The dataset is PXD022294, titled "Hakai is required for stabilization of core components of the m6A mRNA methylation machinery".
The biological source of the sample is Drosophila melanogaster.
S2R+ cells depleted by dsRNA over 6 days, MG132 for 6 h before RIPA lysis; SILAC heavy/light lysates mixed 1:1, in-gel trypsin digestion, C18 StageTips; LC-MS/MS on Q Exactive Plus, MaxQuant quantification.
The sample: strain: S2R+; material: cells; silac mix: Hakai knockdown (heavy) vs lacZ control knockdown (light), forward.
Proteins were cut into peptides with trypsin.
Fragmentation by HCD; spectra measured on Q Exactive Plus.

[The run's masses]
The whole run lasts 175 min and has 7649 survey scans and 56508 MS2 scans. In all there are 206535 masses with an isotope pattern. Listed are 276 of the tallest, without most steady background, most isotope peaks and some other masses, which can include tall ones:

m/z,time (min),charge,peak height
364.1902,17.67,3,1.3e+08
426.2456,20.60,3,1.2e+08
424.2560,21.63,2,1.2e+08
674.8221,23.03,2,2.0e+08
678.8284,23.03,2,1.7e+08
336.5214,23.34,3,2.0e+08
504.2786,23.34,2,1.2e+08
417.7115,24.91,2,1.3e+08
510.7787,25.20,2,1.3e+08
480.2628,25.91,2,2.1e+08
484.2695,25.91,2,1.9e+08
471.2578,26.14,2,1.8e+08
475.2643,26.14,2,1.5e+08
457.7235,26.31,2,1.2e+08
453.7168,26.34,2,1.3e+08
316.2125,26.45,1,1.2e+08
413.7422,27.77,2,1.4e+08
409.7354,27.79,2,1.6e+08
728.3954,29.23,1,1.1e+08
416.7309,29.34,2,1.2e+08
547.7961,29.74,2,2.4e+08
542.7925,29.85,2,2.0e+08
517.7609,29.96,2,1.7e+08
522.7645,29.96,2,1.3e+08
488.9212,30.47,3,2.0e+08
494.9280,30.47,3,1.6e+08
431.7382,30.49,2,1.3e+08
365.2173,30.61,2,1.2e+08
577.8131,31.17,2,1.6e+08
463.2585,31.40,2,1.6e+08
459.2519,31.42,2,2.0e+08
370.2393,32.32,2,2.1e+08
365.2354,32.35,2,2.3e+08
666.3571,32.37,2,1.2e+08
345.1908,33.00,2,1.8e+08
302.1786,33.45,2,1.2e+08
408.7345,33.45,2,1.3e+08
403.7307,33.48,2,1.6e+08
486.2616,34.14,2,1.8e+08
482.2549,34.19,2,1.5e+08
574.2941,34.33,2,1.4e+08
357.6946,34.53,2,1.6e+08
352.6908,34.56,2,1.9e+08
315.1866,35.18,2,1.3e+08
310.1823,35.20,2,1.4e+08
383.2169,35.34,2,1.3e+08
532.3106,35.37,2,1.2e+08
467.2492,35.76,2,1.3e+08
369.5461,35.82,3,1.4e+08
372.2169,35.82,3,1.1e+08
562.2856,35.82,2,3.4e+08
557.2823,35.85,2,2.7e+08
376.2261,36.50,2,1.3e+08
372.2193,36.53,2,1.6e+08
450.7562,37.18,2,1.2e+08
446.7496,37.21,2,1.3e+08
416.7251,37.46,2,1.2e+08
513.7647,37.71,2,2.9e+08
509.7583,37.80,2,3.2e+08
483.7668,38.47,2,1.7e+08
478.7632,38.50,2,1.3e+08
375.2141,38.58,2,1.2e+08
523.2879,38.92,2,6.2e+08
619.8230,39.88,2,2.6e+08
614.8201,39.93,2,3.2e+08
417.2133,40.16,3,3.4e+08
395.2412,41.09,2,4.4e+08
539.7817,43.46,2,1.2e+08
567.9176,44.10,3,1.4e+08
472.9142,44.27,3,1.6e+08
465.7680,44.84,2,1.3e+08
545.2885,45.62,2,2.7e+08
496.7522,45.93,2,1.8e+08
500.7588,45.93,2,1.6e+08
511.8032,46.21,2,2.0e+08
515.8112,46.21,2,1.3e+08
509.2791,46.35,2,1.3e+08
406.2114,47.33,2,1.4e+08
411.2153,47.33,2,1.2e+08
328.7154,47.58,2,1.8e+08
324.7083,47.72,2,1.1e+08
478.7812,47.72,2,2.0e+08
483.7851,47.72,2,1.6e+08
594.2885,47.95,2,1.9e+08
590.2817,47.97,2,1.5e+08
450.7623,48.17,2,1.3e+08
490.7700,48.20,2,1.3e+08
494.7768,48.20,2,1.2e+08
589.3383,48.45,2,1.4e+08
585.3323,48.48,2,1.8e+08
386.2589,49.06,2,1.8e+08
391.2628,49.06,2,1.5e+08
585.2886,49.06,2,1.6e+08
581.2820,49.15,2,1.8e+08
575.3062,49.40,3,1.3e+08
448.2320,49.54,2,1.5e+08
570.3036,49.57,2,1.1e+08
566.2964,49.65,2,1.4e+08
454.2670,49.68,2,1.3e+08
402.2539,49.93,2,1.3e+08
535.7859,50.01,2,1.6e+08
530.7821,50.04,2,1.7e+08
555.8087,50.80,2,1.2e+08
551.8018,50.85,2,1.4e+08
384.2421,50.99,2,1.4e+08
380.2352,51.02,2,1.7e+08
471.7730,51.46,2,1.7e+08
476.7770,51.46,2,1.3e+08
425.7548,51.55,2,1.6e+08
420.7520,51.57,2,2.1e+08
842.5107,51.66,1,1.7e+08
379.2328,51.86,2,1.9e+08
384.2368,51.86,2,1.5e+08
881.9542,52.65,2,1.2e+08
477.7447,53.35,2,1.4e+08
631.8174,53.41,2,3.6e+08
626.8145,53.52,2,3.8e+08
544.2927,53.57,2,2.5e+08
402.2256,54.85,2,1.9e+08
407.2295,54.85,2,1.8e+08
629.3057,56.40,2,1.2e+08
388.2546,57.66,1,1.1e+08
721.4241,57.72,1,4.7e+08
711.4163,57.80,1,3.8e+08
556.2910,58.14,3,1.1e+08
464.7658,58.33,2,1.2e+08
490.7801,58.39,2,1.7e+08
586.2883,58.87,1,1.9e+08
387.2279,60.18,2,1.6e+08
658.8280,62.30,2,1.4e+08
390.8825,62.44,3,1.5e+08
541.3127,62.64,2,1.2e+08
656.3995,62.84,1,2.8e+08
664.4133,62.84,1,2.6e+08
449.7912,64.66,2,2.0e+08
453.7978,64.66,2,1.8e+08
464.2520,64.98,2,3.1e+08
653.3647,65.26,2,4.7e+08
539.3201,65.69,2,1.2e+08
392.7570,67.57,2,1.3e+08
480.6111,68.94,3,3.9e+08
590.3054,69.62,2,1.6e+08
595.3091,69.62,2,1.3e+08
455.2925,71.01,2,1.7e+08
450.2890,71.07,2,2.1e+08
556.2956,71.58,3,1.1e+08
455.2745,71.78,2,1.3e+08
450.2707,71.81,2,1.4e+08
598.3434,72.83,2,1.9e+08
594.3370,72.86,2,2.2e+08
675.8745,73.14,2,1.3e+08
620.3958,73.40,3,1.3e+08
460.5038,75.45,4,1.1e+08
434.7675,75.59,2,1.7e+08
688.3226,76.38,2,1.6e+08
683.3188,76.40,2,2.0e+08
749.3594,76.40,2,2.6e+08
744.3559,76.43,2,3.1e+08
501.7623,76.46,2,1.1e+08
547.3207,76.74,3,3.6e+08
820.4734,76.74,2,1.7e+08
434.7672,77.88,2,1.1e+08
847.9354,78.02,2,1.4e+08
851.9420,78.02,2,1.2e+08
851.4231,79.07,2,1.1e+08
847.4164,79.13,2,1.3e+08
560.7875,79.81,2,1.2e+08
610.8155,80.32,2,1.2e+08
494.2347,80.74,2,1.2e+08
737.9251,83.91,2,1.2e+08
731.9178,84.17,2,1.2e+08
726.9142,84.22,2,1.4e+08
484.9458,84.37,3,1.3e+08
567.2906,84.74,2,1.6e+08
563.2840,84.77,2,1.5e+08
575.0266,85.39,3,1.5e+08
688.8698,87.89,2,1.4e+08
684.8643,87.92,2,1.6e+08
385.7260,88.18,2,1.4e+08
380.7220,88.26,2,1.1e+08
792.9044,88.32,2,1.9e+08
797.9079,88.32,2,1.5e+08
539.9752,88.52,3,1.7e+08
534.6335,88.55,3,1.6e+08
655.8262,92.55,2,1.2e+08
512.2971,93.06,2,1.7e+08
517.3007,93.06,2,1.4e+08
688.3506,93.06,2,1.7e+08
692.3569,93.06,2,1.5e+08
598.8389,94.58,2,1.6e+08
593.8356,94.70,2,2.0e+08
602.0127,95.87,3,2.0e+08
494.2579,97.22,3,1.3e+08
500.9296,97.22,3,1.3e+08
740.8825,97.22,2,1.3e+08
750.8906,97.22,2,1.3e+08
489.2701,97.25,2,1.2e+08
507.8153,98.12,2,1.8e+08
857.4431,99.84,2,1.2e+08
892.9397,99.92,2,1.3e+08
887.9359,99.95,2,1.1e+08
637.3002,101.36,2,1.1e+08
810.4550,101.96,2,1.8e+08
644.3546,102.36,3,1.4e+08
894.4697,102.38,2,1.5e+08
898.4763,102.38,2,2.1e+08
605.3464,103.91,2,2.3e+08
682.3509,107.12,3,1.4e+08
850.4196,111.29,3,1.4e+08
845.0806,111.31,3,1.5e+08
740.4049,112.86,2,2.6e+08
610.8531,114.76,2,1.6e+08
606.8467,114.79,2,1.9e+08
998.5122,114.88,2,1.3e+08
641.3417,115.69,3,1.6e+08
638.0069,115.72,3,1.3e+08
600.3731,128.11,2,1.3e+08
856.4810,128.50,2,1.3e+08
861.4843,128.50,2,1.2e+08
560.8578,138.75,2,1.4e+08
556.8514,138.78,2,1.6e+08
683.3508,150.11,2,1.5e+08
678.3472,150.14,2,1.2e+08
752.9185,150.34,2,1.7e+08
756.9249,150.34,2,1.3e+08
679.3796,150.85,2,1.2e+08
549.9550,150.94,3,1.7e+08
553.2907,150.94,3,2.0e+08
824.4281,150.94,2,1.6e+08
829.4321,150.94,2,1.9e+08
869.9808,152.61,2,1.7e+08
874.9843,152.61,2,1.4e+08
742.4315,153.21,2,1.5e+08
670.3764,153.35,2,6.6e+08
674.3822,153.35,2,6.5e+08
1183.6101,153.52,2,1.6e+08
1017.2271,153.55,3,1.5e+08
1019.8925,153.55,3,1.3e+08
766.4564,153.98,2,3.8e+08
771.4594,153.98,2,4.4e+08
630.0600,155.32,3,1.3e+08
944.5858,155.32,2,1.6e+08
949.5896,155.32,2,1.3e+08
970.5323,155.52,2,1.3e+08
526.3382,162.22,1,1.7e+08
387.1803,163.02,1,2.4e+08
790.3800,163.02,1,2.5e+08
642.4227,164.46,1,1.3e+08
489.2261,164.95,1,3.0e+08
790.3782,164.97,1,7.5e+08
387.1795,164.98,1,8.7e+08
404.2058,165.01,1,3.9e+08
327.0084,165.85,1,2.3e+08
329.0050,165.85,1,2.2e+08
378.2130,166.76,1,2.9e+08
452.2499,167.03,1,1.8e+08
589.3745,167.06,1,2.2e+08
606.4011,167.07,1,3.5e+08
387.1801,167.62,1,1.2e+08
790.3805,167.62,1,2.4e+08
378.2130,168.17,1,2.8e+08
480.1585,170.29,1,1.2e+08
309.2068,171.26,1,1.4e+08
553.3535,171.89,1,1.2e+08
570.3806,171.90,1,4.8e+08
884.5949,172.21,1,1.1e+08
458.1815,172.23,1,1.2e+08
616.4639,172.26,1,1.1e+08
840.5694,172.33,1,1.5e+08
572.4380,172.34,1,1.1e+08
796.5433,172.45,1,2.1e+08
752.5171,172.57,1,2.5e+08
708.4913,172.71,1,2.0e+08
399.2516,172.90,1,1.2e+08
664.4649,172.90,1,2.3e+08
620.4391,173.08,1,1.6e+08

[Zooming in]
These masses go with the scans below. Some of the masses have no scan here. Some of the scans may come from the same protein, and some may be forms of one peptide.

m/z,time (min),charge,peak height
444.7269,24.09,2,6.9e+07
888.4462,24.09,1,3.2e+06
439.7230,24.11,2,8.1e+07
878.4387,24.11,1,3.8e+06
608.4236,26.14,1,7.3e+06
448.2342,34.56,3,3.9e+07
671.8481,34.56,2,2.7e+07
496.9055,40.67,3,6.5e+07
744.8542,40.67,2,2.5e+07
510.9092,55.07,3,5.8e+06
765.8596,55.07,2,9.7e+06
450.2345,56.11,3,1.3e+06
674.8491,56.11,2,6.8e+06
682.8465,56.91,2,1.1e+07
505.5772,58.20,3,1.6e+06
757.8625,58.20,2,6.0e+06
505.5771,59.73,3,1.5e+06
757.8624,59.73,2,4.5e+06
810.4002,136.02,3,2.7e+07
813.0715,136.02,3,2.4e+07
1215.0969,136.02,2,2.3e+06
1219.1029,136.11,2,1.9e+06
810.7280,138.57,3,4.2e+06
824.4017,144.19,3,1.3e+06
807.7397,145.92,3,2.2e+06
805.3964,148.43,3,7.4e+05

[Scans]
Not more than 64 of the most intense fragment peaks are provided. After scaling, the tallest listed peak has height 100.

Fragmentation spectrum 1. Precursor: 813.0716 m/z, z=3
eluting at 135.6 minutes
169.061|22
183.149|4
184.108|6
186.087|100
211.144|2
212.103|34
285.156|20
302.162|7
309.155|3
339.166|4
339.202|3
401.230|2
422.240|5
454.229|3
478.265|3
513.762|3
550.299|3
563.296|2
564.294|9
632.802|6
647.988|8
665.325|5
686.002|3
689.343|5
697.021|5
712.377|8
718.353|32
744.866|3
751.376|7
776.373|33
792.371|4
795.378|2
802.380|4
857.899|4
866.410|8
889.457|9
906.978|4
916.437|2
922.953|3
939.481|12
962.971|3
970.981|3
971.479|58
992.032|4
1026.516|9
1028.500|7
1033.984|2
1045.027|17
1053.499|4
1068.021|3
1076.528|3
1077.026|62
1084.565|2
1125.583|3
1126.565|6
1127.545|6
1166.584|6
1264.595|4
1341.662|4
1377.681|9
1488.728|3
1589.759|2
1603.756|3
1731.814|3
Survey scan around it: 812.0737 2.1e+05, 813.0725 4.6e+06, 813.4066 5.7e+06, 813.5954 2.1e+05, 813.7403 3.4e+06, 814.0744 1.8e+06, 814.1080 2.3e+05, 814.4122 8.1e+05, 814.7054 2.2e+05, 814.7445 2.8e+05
Peptide candidates:
#1 GQVPNPIQDFSEVHLPDYVM(ox)K(+8) (confident)
Labelled peaks:
186.087	b2
1077.026	y18^2
971.479	y16^2
212.103	int. PN
776.373	y6
718.353	y18^3
169.061	b2-NH3
285.156	b3
1045.027	y18-CH4SO^2
939.481	y16-CH4SO^2
889.457	y7
564.294	y4
1026.516	y8
866.410	y14^2
712.377	y6-CH4SO
302.162	y2
1028.500	y17^2
751.376	y19^3
1126.565	y19^2
184.108	int. PN-CO
665.325	int. PNPIQD
422.240	int. PNPI
802.380	y13^2
857.899	y14-NH3^2
1341.662	y11
183.149	int. PI-CO
1603.756	y13
1488.728	y12
454.229	int. PIQD
1068.021	y18-H2O^2
1125.583	y9
339.202	int. PIQ
922.953	y15^2
309.155	int. PNP
962.971	y16-NH3^2
550.299	int. PNPIQ
1731.814	y14
744.866	y12^2
513.762	y8^2
563.296	y9^2
211.144	int. PI
401.230	y3

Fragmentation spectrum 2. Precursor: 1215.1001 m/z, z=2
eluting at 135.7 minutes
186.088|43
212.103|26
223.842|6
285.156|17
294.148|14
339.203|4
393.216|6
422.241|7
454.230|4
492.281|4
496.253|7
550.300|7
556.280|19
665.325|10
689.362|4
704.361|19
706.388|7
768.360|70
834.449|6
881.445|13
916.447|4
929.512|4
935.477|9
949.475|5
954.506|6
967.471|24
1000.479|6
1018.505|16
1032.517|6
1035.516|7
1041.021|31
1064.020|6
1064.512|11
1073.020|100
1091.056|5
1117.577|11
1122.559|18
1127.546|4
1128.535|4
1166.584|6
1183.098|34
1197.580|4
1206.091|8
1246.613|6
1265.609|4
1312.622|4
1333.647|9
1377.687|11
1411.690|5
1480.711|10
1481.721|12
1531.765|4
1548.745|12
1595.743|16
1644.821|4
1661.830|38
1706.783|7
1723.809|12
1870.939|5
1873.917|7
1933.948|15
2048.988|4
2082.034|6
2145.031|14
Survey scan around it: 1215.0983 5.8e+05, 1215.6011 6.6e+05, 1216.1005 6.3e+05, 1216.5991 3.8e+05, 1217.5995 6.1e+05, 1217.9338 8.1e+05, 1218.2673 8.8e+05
Compared with scan 1, this peptide measures about 8.01 Da lighter. The peaks in common include that scan's b2 and b3. Moved by the same mass: scan 1's y2 to 294.148, y3 to 393.216, y4 to 556.280, y6 to 768.360, y7 to 881.445.
Peptide candidates:
#1 GQVPNPIQDFSEVHLPDYVM(ox)K (confident)
Labelled peaks:
1073.020	y18^2
768.360	y6
186.088	b2
1661.830	b15
1183.098	prec-CH4SO^2
1041.021	y18-CH4SO^2
212.103	int. PN
967.471	y16^2
556.280	y4
704.361	y6-CH4SO
1122.559	y19^2
285.156	b3
1595.743	y13
1018.505	y8
1933.948	y16
2145.031	y18
294.148	y2
881.445	y7
1723.809	y14
1548.745	b14
1481.721	y12 isotope
1117.577	y9
1064.512	y18-NH3^2
1480.711	y12
665.325	int. PNPIQD
1333.647	y11
935.477	y16-CH4SO^2
1206.091	prec-H2O^2
422.241	int. PNPI
1873.917	b17
1706.783	y14-NH3
496.253	b5
706.388	b7
550.300	int. PNPIQ
1246.613	y10
393.216	y3
834.449	b8
1064.020	y18-H2O^2
954.506	y8-CH4SO
1411.690	b13
949.475	b9
339.203	int. PIQ
492.281	y4-CH4SO
454.230	int. PIQD
689.362	b7-NH3
1312.622	b12

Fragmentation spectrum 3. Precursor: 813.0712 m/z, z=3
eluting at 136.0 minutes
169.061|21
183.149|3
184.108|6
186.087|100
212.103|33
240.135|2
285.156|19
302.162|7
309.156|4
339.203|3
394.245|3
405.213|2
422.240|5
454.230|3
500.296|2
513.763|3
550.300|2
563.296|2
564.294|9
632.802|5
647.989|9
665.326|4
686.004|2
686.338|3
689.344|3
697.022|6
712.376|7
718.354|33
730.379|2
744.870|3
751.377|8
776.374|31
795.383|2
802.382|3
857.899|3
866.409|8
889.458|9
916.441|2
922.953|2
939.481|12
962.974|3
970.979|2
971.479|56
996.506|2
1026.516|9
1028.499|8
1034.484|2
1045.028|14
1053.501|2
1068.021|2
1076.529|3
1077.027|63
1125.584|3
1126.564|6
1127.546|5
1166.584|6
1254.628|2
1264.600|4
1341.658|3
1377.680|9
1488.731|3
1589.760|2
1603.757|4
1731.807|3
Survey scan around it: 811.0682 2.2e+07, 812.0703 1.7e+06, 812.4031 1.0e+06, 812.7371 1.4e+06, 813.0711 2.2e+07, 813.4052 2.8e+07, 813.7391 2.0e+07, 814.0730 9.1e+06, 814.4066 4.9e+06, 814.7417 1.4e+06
Same precursor as scan 1 and at about the same time. Recurring here: that scan's y14^2, y15^2, y16^2, y17^2, y18^2, y18^3, y19^2 and y19^3.
Peptide candidates:
#1 GQVPNPIQDFSEVHLPDYVM(ox)K(+8) (confident)
Labelled peaks:
186.087	b2
1077.027	y18^2
971.479	y16^2
212.103	int. PN
718.354	y18^3
776.374	y6
169.061	b2-NH3
285.156	b3
1045.028	y18-CH4SO^2
939.481	y16-CH4SO^2
889.458	y7
1026.516	y8
564.294	y4
751.377	y19^3
1028.499	y17^2
866.409	y14^2
302.162	y2
712.376	y6-CH4SO
184.108	int. PN-CO
1126.564	y19^2
422.240	int. PNPI
1603.757	y13
309.156	int. PNP
665.326	int. PNPIQD
1488.731	y12
339.203	int. PIQ
962.974	y16-NH3^2
802.382	y13^2
1125.584	y9
1731.807	y14
454.230	int. PIQD
1341.658	y11
513.763	y8^2
744.870	y12^2
857.899	y14-NH3^2
1068.021	y18-H2O^2
563.296	y9^2
550.300	int. PNPIQ
996.506	y17-CH4SO^2
922.953	y15^2
1254.628	y10
500.296	y4-CH4SO

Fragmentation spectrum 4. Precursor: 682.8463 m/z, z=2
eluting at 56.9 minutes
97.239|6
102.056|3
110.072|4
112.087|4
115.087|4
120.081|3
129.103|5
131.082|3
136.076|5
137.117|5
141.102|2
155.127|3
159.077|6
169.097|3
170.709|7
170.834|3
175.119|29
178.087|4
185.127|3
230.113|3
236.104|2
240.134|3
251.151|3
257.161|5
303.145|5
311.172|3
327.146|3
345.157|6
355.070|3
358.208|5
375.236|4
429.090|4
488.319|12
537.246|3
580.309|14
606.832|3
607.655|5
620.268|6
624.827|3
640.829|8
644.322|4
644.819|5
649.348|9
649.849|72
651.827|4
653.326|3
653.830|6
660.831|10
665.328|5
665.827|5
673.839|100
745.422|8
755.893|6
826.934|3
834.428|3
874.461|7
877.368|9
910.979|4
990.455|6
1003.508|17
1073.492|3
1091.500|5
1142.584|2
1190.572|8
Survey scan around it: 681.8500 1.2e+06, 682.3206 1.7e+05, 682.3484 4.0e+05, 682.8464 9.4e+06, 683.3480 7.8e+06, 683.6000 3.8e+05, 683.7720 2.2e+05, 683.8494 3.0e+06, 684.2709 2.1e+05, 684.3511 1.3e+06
Peptide candidates:
#1 (ac)-YREEQEITVR (fairly confident)
Labelled peaks:
673.839	prec-H2O^2
175.119	y1
1003.508	y8
580.309	y9^2
488.319	y4
877.368	b6
1190.572	b9
745.422	y6
874.461	y7
345.157	b2-NH3
990.455	b7
620.268	b4
136.076	immonium Y
358.208	y3-NH3
257.161	y2-NH3
1091.500	b8
375.236	y3
178.087	a1
112.087	immonium R-NH3
537.246	b8-H2O^2
102.056	immonium E
1073.492	b8-H2O
1142.584	y9-NH3

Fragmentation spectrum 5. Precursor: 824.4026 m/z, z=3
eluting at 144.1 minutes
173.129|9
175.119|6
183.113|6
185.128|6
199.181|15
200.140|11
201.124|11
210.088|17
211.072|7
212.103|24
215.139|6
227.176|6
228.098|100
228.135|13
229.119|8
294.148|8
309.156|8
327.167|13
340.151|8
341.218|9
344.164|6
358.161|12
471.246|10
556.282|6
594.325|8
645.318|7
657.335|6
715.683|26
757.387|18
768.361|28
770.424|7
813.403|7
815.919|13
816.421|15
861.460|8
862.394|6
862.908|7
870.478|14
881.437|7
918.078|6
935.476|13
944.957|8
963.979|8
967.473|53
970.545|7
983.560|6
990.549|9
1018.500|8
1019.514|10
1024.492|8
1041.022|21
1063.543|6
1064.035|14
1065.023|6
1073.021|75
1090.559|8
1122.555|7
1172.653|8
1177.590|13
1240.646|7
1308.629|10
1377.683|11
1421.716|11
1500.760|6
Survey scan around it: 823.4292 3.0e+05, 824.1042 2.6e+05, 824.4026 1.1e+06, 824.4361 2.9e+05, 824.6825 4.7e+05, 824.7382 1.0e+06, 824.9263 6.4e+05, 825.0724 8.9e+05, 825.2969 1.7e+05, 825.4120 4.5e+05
Compared with scan 2, the neutral mass is about 42.00 Da heavier. Shared peaks include that scan's y2, y4, y6, y7, y8, y16^2, y18^2 and y19^2.
Peptide candidates:
#1 (ac)-GQVPNPIQDFSEVHLPDYVM(ox)K (leaning)
Labelled peaks:
228.098	b2
1073.021	y18^2
967.473	y16^2
768.361	y6
715.683	y18^3
212.103	int. PN
1041.022	y18-CH4SO^2
210.088	b2-H2O
935.476	y16-CH4SO^2
327.167	b3
1177.590	y20-H2O^2
228.135	int. QV
200.140	int. QV-CO
201.124	int. EV-CO
1090.559	y19-CH4SO^2
229.119	int. EV
294.148	y2
309.156	b3-H2O
1018.500	y8
1024.492	y17^2
881.437	y7
211.072	b2-NH3
1122.555	y19^2
556.282	y4

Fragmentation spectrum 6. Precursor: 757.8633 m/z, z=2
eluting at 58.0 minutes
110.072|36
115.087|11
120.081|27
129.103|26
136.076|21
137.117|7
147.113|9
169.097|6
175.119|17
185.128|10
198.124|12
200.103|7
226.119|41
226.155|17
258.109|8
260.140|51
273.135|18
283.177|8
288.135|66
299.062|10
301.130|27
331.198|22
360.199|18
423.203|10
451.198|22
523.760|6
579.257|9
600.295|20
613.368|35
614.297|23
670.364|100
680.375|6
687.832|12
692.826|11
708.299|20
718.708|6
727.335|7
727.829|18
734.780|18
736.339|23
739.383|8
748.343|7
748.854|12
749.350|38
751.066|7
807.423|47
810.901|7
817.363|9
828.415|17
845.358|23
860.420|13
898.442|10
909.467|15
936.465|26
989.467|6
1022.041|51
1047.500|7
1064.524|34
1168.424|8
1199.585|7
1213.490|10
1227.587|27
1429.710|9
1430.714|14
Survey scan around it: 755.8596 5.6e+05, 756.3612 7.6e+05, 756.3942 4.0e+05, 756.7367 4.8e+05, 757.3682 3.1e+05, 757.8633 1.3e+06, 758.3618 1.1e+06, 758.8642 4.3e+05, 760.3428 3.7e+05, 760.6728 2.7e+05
Peptide candidates:
#1 (+26)-NFYQEHPNVANR (fairly confident)
Labelled peaks:
670.364	y6
288.135	b2
260.140	a2
807.423	y7
749.350	prec-NH3^2
110.072	immonium H
1064.524	y9
120.081	immonium F
1227.587	y10
936.465	y8
614.297	y10^2
845.358	b6
451.198	b3
136.076	immonium Y
708.299	b5
360.199	y3
175.119	y1
687.832	y11^2
748.854	prec-H2O^2
423.203	a3
817.363	a6
579.257	b4
258.109	int. QE
1047.500	y9-NH3
523.760	y9-H2O^2

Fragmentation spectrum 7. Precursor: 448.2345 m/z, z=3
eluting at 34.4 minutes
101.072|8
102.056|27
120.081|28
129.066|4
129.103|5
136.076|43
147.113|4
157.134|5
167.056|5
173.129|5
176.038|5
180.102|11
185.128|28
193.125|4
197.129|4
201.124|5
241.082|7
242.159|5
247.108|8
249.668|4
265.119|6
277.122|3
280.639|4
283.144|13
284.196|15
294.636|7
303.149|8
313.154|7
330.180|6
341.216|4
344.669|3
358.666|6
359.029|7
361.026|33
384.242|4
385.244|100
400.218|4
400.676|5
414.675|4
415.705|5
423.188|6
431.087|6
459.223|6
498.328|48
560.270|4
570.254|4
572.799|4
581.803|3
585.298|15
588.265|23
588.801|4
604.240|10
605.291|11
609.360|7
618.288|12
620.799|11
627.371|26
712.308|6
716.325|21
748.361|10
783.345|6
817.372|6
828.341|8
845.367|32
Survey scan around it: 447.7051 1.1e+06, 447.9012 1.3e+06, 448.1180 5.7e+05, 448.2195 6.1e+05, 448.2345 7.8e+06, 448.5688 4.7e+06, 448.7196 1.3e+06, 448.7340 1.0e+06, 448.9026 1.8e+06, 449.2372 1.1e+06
Peptide candidates:
#1 YR(+10)EEQEITVR(+10) (confident)
Labelled peaks:
385.244	y3
498.328	y4
136.076	immonium Y
845.367	b6
185.128	y1
102.056	immonium E
627.371	y5
588.265	b4
716.325	b5
284.196	y2
101.072	immonium Q
828.341	b6-NH3
609.360	y5-H2O
313.154	b2-NH3
294.636	b4^2
423.188	b6^2
459.223	b3
817.372	a6
330.180	b2
358.666	b5^2
201.124	int. TV
173.129	int. TV-CO
570.254	b4-H2O
414.675	b6-NH3^2
249.668	y4^2
560.270	a4
193.125	y3^2
581.803	y9-NH3^2

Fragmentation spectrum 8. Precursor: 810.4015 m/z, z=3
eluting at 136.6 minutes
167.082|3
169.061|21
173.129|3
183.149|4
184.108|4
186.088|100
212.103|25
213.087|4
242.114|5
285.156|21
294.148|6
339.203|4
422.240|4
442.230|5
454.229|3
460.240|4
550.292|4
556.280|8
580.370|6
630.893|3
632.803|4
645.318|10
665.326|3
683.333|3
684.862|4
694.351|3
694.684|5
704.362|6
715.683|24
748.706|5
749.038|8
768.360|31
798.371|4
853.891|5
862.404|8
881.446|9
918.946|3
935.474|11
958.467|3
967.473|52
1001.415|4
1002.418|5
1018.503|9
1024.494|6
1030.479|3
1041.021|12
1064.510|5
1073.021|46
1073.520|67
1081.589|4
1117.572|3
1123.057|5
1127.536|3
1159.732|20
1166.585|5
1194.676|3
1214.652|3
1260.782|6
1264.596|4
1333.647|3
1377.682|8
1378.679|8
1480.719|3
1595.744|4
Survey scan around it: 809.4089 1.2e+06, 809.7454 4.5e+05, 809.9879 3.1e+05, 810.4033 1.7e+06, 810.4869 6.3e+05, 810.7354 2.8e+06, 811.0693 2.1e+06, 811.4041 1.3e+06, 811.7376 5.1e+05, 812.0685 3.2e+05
Same neutral mass as scan 2, at another charge. Recurring here: scan 2's y7, y8, y9, y11, y12, y13, y16^2 and y18^2.
Peptide candidates:
#1 GQVPNPIQDFSEVHLPDYVM(ox)K (confident)
Labelled peaks:
186.088	b2
1073.520	y18^2 isotope
967.473	y16^2
1073.021	y18^2
768.360	y6
212.103	int. PN
715.683	y18^3
169.061	b2-NH3
285.156	b3
1041.021	y18-CH4SO^2
935.474	y16-CH4SO^2
1018.503	y8
881.446	y7
749.038	y19^3 isotope
556.280	y4
862.404	y14^2
294.148	y2
704.362	y6-CH4SO
1024.494	y17^2
748.706	y19^3
1064.510	y18-NH3^2
853.891	y14-NH3^2
798.371	y13^2
184.108	int. PN-CO
1595.744	y13
422.240	int. PNPI
339.203	int. PIQ
213.087	int. PD
918.946	y15^2
1333.647	y11
454.229	int. PIQD
1480.719	y12
1117.572	y9
958.467	y16-H2O^2
665.326	int. PNPIQD

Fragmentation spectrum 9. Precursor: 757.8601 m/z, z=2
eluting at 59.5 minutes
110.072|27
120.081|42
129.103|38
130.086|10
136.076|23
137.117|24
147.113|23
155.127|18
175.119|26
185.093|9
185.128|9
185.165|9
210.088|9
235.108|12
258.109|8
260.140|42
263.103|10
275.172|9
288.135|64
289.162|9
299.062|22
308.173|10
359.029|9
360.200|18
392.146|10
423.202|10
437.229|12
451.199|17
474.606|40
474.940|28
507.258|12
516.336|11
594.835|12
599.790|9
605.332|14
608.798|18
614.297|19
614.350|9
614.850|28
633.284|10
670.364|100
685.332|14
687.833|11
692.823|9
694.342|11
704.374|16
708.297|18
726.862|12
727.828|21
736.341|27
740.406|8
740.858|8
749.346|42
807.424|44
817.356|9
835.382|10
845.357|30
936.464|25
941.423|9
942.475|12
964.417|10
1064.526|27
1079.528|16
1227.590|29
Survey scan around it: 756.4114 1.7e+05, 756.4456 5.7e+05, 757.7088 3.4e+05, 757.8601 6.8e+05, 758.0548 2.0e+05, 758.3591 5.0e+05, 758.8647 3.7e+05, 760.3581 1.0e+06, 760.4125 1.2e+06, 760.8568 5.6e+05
Same precursor as scan 6, but 2 min later. The peaks in common include that scan's y3, y6, y7, y8, y9, y10, y10^2 and y11^2.
Peptide candidates:
#1 (+26)-NFYQEHPNVANR (fairly confident)
Labelled peaks:
670.364	y6
288.135	b2
807.424	y7
120.081	immonium F
260.140	a2
749.346	prec-NH3^2
845.357	b6
1227.590	y10
1064.526	y9
110.072	immonium H
175.119	y1
936.464	y8
136.076	immonium Y
614.297	y10^2
360.200	y3
708.297	b5
451.199	b3
687.833	y11^2
423.202	a3
289.162	y2
258.109	int. QE

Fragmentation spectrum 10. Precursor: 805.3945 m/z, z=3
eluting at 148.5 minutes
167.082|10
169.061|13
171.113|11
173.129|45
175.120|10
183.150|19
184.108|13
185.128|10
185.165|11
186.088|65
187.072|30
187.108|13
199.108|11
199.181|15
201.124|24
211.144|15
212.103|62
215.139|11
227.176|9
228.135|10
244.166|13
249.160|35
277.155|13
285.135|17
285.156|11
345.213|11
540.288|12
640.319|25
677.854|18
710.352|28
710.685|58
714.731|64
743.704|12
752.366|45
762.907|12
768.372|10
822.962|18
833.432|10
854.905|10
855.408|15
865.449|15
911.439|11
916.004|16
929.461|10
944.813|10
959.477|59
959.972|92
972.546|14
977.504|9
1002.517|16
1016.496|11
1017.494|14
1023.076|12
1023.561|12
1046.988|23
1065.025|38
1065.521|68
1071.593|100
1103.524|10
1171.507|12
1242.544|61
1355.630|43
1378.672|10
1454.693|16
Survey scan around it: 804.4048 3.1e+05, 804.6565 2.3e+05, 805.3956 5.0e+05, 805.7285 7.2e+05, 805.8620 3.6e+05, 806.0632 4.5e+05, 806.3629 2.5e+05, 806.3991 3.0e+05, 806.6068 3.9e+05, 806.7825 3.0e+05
Relative to scan 8, the neutral mass is about 15.02 Da lighter. Recurring here: scan 8's b2 and b3. Moved by the same mass, divided by the ion's charge: scan 8's y14^2 to 854.905, y15^2 to 911.439, y16^2 to 959.972, y18^2 to 1065.521, y18^3 to 710.685.
Peptide candidates:
#1 GQVPNPIQ(deam)DFSEVHLPDYVMK (leaning)
Labelled peaks:
959.972	y16^2
1065.521	y18^2
186.088	b2
710.685	y18^3
752.366	y6
1002.517	y8
855.408	y14^2 isotope
865.449	y7
169.061	b2-NH3
540.288	y4
743.704	y19^3
285.156	b3
911.439	y15^2
854.905	y14^2

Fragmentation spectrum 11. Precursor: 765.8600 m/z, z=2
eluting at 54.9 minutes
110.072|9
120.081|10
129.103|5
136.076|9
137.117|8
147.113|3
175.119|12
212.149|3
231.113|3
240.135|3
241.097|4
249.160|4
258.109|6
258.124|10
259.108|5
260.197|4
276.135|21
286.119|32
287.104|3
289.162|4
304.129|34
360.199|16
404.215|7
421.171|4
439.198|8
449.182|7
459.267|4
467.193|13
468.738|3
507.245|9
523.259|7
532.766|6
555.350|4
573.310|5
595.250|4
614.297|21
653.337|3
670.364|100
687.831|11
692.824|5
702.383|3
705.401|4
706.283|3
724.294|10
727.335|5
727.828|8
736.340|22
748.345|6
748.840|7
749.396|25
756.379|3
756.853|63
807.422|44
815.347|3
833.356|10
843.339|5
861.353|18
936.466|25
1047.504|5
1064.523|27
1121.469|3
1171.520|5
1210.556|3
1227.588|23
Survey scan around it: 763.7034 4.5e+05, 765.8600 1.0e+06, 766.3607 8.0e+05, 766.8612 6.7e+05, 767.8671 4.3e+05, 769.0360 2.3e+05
Against scan 6, the neutral mass is about 15.99 Da heavier. Shared peaks include that scan's y3, y6, y7, y8, y9, y10, y10^2 and y11^2. Shifted by that mass: scan 6's b2 to 304.129, b3 to 467.193, b4 to 595.250, b5 to 724.294, b6 to 861.353.
Peptide candidates:
#1 (ac)-NFYQEHPNVANR (fairly confident)
Labelled peaks:
670.364	y6
756.853	prec-H2O^2
807.422	y7
304.129	b2
286.119	b2-H2O
1064.523	y9
936.466	y8
1227.588	y10
276.135	a2
614.297	y10^2
861.353	b6
360.199	y3
467.193	b3
175.119	y1
687.831	y11^2
724.294	b5
120.081	immonium F
833.356	a6
136.076	immonium Y
110.072	immonium H
439.198	a3
404.215	y7^2
449.182	b3-H2O
258.109	int. QE
532.766	y9^2
573.310	y5
1047.504	y9-NH3
1171.520	b9
843.339	b6-H2O
421.171	int. YQE
459.267	y4
595.250	b4
289.162	y2
706.283	b5-H2O
287.104	b2-NH3
468.738	y8^2
1210.556	y10-NH3
653.337	y6-NH3

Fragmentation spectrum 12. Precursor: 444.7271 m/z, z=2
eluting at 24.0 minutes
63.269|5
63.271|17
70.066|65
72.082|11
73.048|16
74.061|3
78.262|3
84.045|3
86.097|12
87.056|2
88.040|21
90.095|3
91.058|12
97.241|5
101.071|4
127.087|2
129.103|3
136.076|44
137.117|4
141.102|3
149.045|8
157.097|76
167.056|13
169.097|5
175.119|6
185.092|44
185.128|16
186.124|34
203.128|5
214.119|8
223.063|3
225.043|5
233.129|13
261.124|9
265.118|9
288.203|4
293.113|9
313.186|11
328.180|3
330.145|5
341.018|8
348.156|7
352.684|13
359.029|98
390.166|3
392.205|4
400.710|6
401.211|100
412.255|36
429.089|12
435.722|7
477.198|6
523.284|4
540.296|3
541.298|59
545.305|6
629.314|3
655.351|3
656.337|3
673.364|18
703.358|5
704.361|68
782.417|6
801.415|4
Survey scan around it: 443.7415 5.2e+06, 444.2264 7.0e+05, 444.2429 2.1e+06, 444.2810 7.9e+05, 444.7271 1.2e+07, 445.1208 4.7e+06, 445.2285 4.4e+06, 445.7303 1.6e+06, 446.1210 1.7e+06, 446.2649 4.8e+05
Peptide candidates:
#1 SPYEVQR(+10) (confident)
Labelled peaks:
401.211	y6^2
157.097	a2
704.361	y5
70.066	immonium P
541.298	y4
185.092	b2
136.076	immonium Y
412.255	y3
185.128	y1
352.684	y5^2
233.129	int. PY-CO
72.082	immonium V
313.186	y2
265.118	int. YE-CO
293.113	int. YE
261.124	int. PY
435.722	prec-H2O^2
348.156	b3
477.198	b4
330.145	b3-H2O
801.415	y6
392.205	y6-H2O^2
523.284	y4-H2O
101.071	immonium Q
390.166	int. PYE
84.045	immonium E-H2O

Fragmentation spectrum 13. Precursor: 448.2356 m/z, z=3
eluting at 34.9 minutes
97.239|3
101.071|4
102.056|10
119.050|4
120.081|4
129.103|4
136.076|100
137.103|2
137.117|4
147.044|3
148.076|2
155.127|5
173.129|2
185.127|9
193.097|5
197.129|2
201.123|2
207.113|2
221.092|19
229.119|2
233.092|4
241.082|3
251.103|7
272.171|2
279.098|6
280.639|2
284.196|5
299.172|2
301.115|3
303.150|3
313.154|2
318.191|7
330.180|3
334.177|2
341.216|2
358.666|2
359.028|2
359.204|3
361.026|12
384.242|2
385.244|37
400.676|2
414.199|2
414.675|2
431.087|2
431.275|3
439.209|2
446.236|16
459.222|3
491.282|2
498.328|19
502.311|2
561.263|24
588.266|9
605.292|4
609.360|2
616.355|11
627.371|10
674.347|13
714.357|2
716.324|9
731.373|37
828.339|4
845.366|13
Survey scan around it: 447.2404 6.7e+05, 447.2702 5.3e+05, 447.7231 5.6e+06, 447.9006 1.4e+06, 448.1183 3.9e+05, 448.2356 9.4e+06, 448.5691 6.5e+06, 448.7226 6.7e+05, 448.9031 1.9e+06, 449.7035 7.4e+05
The same precursor as scan 7 and at about the same time. Shared peaks include scan 7's b5, b5^2, b6, y1, y2, y3, y4 and y5.
Peptide candidates:
#1 YR(+10)EEQEITVR(+10) (confident)
Labelled peaks:
136.076	immonium Y
385.244	y3
498.328	y4
845.366	b6
627.371	y5
102.056	immonium E
716.324	b5
588.266	b4
185.127	y1
284.196	y2
101.071	immonium Q
828.339	b6-NH3
459.222	b3
330.180	b2
201.123	int. TV
358.666	b5^2
414.675	b6-NH3^2
313.154	b2-NH3
609.360	y5-H2O
173.129	int. TV-CO

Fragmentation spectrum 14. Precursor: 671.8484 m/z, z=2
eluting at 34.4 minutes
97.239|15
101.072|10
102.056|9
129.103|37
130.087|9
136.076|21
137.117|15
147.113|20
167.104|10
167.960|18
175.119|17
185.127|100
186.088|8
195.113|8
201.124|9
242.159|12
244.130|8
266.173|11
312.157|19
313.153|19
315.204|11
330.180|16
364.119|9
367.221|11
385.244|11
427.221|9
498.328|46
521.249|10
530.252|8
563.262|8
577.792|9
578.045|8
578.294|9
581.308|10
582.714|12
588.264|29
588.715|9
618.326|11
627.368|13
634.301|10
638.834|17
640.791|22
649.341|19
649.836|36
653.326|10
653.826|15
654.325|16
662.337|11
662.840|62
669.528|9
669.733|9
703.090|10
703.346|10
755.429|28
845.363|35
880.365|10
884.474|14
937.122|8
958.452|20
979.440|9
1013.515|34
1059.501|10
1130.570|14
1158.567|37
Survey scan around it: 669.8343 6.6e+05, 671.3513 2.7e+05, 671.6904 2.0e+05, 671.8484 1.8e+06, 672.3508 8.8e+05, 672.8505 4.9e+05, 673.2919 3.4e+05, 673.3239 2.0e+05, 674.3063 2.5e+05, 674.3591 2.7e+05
Same neutral mass as scan 7, at another charge and at about the same time. The peaks in common include that scan's b2, b4, b6, y1, y3, y4 and y5.
Peptide candidates:
#1 YR(+10)EEQEITVR(+10) (confident)
Labelled peaks:
185.127	y1
662.840	prec-H2O^2
498.328	y4
1158.567	b9
845.363	b6
1013.515	y8
588.264	b4
755.429	y6
136.076	immonium Y
958.452	b7
313.153	b2-NH3
330.180	b2
884.474	y7
1130.570	a9
627.368	y5
385.244	y3
581.308	y9-H2O^2
1059.501	b8
101.072	immonium Q
521.249	b8-H2O^2
201.124	int. TV
102.056	immonium E
530.252	b8^2

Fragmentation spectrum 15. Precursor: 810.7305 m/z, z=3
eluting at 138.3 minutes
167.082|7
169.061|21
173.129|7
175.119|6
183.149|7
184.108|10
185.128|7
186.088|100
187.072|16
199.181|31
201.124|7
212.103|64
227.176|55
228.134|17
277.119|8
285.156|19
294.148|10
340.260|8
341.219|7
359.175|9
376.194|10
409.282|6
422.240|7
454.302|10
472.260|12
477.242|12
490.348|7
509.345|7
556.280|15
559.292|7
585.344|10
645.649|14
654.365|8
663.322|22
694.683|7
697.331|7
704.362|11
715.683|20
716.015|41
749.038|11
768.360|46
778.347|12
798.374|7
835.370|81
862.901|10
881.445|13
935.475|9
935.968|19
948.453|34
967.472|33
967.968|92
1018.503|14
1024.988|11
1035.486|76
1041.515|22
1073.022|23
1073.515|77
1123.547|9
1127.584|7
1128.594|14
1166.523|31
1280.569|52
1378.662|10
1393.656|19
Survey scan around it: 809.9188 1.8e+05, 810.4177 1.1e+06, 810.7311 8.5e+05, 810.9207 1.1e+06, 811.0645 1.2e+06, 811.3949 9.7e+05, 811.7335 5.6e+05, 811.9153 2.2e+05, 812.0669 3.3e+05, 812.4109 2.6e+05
Compared with scan 2, this peptide measures about 0.98 Da heavier. Recurring here: scan 2's b2, b3, y2, y4, y6, y7 and y8. Moved by the same mass, divided by the ion's charge: scan 2's y16^2 to 967.968, y18^2 to 1073.515.
Peptide candidates:
#1 GQVPNPIQ(deam)DFSEVHLPDYVM(ox)K (fairly confident)
#2 GQVPN(deam)PIQDFSEVHLPDYVM(ox)K (doubtful)
The doubt is over which residue is modified.
Labelled peaks (best match):
186.088	b2
967.968	y16^2
1073.515	y18^2
768.360	y6
716.015	y18^3
1041.515	y18-CH4SO^2
169.061	b2-NH3
935.968	y16-CH4SO^2
285.156	b3
556.280	y4
1018.503	y8
881.445	y7
749.038	y19^3
1024.988	y17^2
704.362	y6-CH4SO
294.148	y2
862.901	y14^2
376.194	y3-NH3
277.119	y2-NH3
559.292	y9^2
422.240	int. PNPI
798.374	y13^2

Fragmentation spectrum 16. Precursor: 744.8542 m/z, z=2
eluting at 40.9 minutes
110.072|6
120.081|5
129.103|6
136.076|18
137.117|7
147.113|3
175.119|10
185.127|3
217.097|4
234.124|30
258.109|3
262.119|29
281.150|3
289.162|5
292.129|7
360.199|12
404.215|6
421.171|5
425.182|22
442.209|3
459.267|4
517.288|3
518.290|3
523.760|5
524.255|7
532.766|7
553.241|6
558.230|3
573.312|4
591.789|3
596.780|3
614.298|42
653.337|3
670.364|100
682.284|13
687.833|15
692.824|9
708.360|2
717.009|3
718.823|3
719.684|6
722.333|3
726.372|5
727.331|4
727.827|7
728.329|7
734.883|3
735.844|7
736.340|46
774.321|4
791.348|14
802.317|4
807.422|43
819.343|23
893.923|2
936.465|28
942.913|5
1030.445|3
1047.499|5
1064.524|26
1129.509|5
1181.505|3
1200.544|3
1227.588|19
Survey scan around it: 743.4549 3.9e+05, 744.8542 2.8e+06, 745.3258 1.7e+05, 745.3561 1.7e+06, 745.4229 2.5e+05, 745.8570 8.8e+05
Relative to scan 9, this peptide measures about 26.01 Da lighter. The peaks in common include that scan's y3, y6, y7, y8, y9, y10, y10^2 and y11^2. Shifted by that mass: that scan's b2 to 262.119, b3 to 425.182, b5 to 682.284, b6 to 819.343.
Peptide candidates:
#1 NFYQEHPNVANR (confident)
Labelled peaks:
670.364	y6
736.340	prec-NH3^2
807.422	y7
614.298	y10^2
234.124	a2
262.119	b2
936.465	y8
1064.524	y9
819.343	b6
425.182	b3
1227.588	y10
136.076	immonium Y
687.833	y11^2
791.348	a6
682.284	b5
360.199	y3
175.119	y1
532.766	y9^2
735.844	prec-H2O^2
292.129	int. YQ
524.255	y9-NH3^2
110.072	immonium H
404.215	y7^2
553.241	b4
1047.499	y9-NH3
289.162	y2
120.081	immonium F
523.760	y9-H2O^2
1129.509	b9
421.171	int. YQE
459.267	y4
573.312	y5
802.317	b6-NH3
653.337	y6-NH3
558.230	int. YQEH
258.109	int. QE
1030.445	b8
1200.544	b10

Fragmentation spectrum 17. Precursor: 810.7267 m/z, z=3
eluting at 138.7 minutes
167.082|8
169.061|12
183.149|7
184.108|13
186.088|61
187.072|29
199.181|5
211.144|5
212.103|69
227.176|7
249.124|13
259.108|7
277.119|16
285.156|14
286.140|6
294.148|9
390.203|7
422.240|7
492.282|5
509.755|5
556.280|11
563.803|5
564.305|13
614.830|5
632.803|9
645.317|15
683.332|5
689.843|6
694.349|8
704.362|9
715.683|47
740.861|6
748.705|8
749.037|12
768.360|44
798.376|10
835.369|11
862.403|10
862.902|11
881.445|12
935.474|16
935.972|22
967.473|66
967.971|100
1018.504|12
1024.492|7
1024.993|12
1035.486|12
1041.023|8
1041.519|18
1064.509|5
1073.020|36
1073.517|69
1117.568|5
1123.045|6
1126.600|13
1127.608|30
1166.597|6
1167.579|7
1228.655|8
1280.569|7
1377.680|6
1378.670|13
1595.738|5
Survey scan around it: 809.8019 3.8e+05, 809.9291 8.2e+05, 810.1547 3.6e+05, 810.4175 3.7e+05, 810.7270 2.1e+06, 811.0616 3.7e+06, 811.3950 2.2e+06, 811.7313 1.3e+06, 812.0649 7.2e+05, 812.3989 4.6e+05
The same precursor as scan 15 and at about the same time. A modification may sit on another residue here, which would move the fragments between the two sites. Shared peaks include that scan's y4, y6, y7, y8, y13^2, y17^2, y18^2 and y19^3.
Peptide candidates:
#1 GQVPN(deam)PIQDFSEVHLPDYVM(ox)K (leaning)
#2 GQVPNPIQ(deam)DFSEVHLPDYVM(ox)K (doubtful)
The doubt is over which residue is modified.
Labelled peaks (best match):
967.971	y16^2 isotope
1073.517	y18^2
967.473	y16^2
186.088	b2
768.360	y6
935.972	y16-CH4SO^2 isotope
1041.519	y18-CH4SO^2
277.119	y2-NH3
935.474	y16-CH4SO^2
285.156	b3
1024.993	y17^2
169.061	b2-NH3
881.445	y7
1018.504	y8
749.037	y19^3
862.902	y14^2 isotope
556.280	y4
798.376	y13^2
862.403	y14^2
294.148	y2
704.362	y6-CH4SO
740.861	y12^2
1123.045	y19^2
1064.509	y18-H2O^2
1595.738	y13
509.755	y8^2
492.282	y4-CH4SO
1117.568	y9

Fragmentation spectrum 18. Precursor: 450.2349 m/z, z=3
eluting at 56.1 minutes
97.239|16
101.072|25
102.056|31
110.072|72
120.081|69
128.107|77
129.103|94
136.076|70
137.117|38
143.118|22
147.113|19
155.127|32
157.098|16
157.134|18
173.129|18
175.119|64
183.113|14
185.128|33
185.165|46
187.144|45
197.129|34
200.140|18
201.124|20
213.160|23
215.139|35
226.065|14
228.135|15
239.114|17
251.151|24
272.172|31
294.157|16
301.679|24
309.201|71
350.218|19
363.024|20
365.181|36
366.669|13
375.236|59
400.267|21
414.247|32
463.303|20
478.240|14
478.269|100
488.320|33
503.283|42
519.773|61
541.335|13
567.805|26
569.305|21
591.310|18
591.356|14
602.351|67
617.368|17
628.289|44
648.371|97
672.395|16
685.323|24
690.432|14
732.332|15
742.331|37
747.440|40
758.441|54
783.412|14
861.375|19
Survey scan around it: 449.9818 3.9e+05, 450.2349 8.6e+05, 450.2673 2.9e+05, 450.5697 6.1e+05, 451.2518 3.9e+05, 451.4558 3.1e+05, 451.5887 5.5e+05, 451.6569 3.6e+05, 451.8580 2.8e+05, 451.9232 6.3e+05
Peptide candidates: no confident match

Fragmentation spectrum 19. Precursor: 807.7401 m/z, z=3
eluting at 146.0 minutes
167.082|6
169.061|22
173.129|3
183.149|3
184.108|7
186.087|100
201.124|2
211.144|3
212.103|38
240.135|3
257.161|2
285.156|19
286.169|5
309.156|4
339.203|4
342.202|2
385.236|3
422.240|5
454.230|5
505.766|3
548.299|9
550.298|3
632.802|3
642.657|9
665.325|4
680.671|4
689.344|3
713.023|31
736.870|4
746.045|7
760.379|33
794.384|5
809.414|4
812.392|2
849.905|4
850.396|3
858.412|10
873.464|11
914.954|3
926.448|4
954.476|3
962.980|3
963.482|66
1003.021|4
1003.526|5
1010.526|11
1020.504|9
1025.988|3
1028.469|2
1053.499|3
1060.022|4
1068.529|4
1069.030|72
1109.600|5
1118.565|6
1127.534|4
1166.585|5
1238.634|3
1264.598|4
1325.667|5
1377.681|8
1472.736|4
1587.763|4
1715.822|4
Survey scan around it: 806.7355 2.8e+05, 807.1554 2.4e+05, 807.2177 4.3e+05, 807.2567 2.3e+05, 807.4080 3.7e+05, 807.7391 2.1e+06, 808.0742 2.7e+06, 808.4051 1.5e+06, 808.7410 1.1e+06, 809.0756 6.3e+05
Against scan 3, the neutral mass is about 15.99 Da lighter. Recurring here: scan 3's b2 and b3. Moved by the same mass: scan 3's y2 to 286.169, y4 to 548.299, y6 to 760.379, y7 to 873.464, y8 to 1010.526.
Peptide candidates:
#1 GQVPNPIQDFSEVHLPDYVMK(+8) (confident)
Labelled peaks:
186.087	b2
1069.030	y18^2
963.482	y16^2
212.103	int. PN
760.379	y6
713.023	y18^3
169.061	b2-NH3
285.156	b3
1010.526	y8
873.464	y7
858.412	y14^2
1020.504	y17^2
548.299	y4
746.045	y19^3
184.108	int. PN-CO
1118.565	y19^2
1325.667	y11
794.384	y13^2
286.169	y2
422.240	int. PNPI
1109.600	y9
454.230	int. PIQD
665.325	int. PNPIQD
1472.736	y12
1587.763	y13
736.870	y12^2
339.203	int. PIQ
849.905	y14-NH3^2
1715.822	y14
1068.529	b19^2
309.156	int. PNP
183.149	int. PI-CO
550.298	int. PNPIQ
914.954	y15^2
954.476	y16-H2O^2
385.236	y3
211.144	int. PI
505.766	y8^2
1238.634	y10
257.161	a3

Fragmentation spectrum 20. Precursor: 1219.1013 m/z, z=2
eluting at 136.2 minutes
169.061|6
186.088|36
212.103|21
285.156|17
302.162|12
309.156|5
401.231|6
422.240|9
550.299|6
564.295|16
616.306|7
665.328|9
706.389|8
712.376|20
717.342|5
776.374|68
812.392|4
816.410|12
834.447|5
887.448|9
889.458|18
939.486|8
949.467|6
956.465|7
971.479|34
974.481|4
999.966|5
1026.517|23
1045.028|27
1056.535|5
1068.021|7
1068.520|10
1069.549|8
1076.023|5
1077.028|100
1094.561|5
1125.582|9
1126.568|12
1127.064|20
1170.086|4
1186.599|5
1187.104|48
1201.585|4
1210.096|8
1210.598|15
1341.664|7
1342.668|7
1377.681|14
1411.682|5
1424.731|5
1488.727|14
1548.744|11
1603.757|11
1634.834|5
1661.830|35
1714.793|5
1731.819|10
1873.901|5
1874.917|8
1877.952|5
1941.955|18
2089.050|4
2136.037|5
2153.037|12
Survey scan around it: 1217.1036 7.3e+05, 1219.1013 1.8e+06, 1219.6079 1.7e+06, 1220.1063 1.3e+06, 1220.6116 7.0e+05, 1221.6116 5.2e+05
Same neutral mass as scan 3, at another charge and at about the same time. Shared peaks include that scan's y9, y11, y12, y13, y14, y16^2, y18^2 and y19^2.
Peptide candidates:
#1 GQVPNPIQDFSEVHLPDYVM(ox)K(+8) (confident)
Labelled peaks:
1077.028	y18^2
776.374	y6
1187.104	prec-CH4SO^2
186.088	b2
1661.830	b15
971.479	y16^2
1045.028	y18-CH4SO^2
1026.517	y8
212.103	int. PN
712.376	y6-CH4SO
1127.064	y19^2 isotope
1941.955	y16
889.458	y7
285.156	b3
564.295	y4
1210.598	prec-NH3^2
1488.727	y12
302.162	y2
2153.037	y18
1126.568	y19^2
1548.744	b14
1603.757	y13
1068.520	b19^2
1731.819	y14
422.240	int. PNPI
1125.582	y9
665.328	int. PNPIQD
939.486	y16-CH4SO^2
1874.917	b17 isotope
706.389	b7
1210.096	prec-H2O^2
1342.668	y11 isotope
1341.664	y11
1068.021	y18-H2O^2
401.231	y3
949.467	b9
550.299	int. PNPIQ
169.061	b2-NH3
1094.561	y19-CH4SO^2
2136.037	b19
1424.731	y12-CH4SO
834.447	b8
1714.793	y14-NH3
1873.901	b17
1411.682	b13
309.156	int. PNP
1877.952	y16-CH4SO
2089.050	y18-CH4SO

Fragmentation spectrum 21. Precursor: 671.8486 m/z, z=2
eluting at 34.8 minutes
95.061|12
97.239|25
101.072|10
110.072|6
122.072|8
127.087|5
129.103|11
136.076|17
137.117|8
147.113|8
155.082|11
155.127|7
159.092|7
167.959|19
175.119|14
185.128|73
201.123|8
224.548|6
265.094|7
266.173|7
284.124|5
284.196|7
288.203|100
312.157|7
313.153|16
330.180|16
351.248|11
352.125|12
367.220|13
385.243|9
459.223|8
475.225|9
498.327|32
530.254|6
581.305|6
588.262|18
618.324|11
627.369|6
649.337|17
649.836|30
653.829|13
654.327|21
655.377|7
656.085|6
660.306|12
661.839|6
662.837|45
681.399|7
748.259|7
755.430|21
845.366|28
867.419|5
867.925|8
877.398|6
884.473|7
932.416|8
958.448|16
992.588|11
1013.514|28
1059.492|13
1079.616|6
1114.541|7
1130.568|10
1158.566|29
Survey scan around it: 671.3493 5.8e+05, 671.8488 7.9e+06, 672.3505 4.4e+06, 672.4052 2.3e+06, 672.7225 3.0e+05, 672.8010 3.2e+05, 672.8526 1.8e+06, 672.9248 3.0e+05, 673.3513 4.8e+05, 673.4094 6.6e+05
The same precursor as scan 14 and at about the same time. The peaks in common include that scan's b9, y1, y3, y4, y5, y6, y7 and y8.
Peptide candidates:
#1 YR(+10)EEQEITVR(+10) (confident)
Labelled peaks:
185.128	y1
662.837	prec-H2O^2
498.327	y4
1158.566	b9
845.366	b6
1013.514	y8
755.430	y6
588.262	b4
136.076	immonium Y
958.448	b7
313.153	b2-NH3
330.180	b2
1059.492	b8
1130.568	a9
101.072	immonium Q
385.243	y3
459.223	b3
201.123	int. TV
284.196	y2
884.473	y7
627.369	y5
530.254	b8^2
581.305	y9-H2O^2

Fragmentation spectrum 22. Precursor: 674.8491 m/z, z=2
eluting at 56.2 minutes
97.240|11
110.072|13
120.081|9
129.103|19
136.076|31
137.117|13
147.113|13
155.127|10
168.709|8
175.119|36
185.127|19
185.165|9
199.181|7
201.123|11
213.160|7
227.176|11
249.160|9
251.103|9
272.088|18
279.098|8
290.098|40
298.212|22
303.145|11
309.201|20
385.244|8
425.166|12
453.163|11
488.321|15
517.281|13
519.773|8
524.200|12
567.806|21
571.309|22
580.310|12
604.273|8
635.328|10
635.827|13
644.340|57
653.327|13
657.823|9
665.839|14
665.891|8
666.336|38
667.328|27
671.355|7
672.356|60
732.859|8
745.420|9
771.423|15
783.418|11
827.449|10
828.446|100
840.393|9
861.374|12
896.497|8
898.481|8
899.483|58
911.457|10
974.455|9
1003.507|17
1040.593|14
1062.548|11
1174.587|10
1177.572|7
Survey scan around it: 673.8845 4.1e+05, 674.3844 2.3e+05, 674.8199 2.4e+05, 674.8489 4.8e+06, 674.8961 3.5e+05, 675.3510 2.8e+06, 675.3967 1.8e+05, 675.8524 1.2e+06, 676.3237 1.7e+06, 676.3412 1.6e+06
Compared with scan 4, this peptide measures about 15.99 Da lighter. Shared peaks include scan 4's y1, y4, y6, y8 and y9^2. Moved by the same mass: that scan's b4 to 604.273, b6 to 861.374, b7 to 974.455, b9 to 1174.587.
Peptide candidates:
#1 (+26)-YREEQEITVR (leaning)
Labelled peaks:
666.336	prec-NH3^2
175.119	y1
136.076	immonium Y
571.309	y9-H2O^2
1003.507	y8
488.321	y4
665.839	prec-H2O^2
580.310	y9^2
861.374	b6
1174.587	b9
974.455	b7
745.420	y6
604.273	b4

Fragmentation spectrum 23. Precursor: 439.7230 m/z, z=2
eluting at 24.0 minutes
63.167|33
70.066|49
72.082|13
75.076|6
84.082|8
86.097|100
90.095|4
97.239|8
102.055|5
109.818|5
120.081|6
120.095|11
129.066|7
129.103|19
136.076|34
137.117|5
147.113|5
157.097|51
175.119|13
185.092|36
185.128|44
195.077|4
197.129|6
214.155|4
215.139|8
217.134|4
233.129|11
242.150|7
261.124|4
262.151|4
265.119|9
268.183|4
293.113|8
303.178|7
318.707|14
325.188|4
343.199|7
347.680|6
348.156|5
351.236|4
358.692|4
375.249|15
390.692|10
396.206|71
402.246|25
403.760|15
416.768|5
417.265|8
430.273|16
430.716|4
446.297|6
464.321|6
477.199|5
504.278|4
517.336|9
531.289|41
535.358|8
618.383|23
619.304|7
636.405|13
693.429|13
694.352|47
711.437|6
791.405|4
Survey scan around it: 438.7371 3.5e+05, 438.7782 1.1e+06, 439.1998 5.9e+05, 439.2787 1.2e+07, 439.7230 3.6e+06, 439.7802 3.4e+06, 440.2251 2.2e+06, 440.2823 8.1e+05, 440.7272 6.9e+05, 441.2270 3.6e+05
Compared with scan 12, this peptide measures about 10.01 Da lighter. Recurring here: that scan's b2, b3 and b4. Shifted by that mass: that scan's y1 to 175.119, y2 to 303.178, y3 to 402.246, y4 to 531.289, y5 to 694.352.
Peptide candidates:
#1 SPYEVQR (confident)
Labelled peaks:
396.206	y6^2
157.097	a2
70.066	immonium P
694.352	y5
531.289	y4
185.092	b2
136.076	immonium Y
402.246	y3
72.082	immonium V
175.119	y1
233.129	int. PY-CO
265.119	int. YE-CO
293.113	int. YE
303.178	y2
347.680	y5^2
477.199	b4
102.055	immonium E
348.156	b3
430.716	prec-H2O^2
791.405	y6
261.124	int. PY

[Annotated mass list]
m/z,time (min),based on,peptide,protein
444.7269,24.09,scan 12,SPYEVQR(+10),Rm62
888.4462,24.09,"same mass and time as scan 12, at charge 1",SPYEVQR(+10),Rm62
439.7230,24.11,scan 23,SPYEVQR,Rm62
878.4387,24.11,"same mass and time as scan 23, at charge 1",SPYEVQR,Rm62
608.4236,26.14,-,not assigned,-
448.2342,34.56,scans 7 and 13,YR(+10)EEQEITVR(+10),Rm62
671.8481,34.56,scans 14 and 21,YR(+10)EEQEITVR(+10),Rm62
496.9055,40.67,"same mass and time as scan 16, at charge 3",NFYQEHPNVANR,Rm62
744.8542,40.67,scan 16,NFYQEHPNVANR,Rm62
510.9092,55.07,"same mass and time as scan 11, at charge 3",(ac)-NFYQEHPNVANR,Rm62
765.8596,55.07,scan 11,(ac)-NFYQEHPNVANR,Rm62
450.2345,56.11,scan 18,not assigned,-
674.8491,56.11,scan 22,(+26)-YREEQEITVR (uncertain),"Rm62, if the peptide is right"
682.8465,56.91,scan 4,(ac)-YREEQEITVR,Rm62
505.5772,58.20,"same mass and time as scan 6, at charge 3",(+26)-NFYQEHPNVANR,Rm62
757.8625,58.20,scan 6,(+26)-NFYQEHPNVANR,Rm62
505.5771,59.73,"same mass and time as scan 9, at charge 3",(+26)-NFYQEHPNVANR,Rm62
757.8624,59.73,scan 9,(+26)-NFYQEHPNVANR,Rm62
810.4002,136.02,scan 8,GQVPNPIQDFSEVHLPDYVM(ox)K,Rm62
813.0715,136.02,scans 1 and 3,GQVPNPIQDFSEVHLPDYVM(ox)K(+8),Rm62
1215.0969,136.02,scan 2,GQVPNPIQDFSEVHLPDYVM(ox)K,Rm62
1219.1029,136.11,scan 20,GQVPNPIQDFSEVHLPDYVM(ox)K(+8),Rm62
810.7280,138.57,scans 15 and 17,GQVPNPIQ(deam)DFSEVHLPDYVM(ox)K (site uncertain),Rm62
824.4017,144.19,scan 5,(ac)-GQVPNPIQDFSEVHLPDYVM(ox)K (uncertain),"Rm62, if the peptide is right"
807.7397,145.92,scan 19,GQVPNPIQDFSEVHLPDYVMK(+8),Rm62
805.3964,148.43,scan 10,GQVPNPIQ(deam)DFSEVHLPDYVMK (uncertain),"Rm62, if the peptide is right"

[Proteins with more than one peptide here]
- Scans 1, 2, 3, 4, 6, 7, 8, 9, 11, 12, 13, 14, 15, 16, 17, 19, 20, 21 and 23: 4 peptides of ATP-dependent RNA helicase p62 (Rm62, P19109). These scans cover residues 245-294 of its 719 residues. Scans 5, 10 and 22 may belong here too.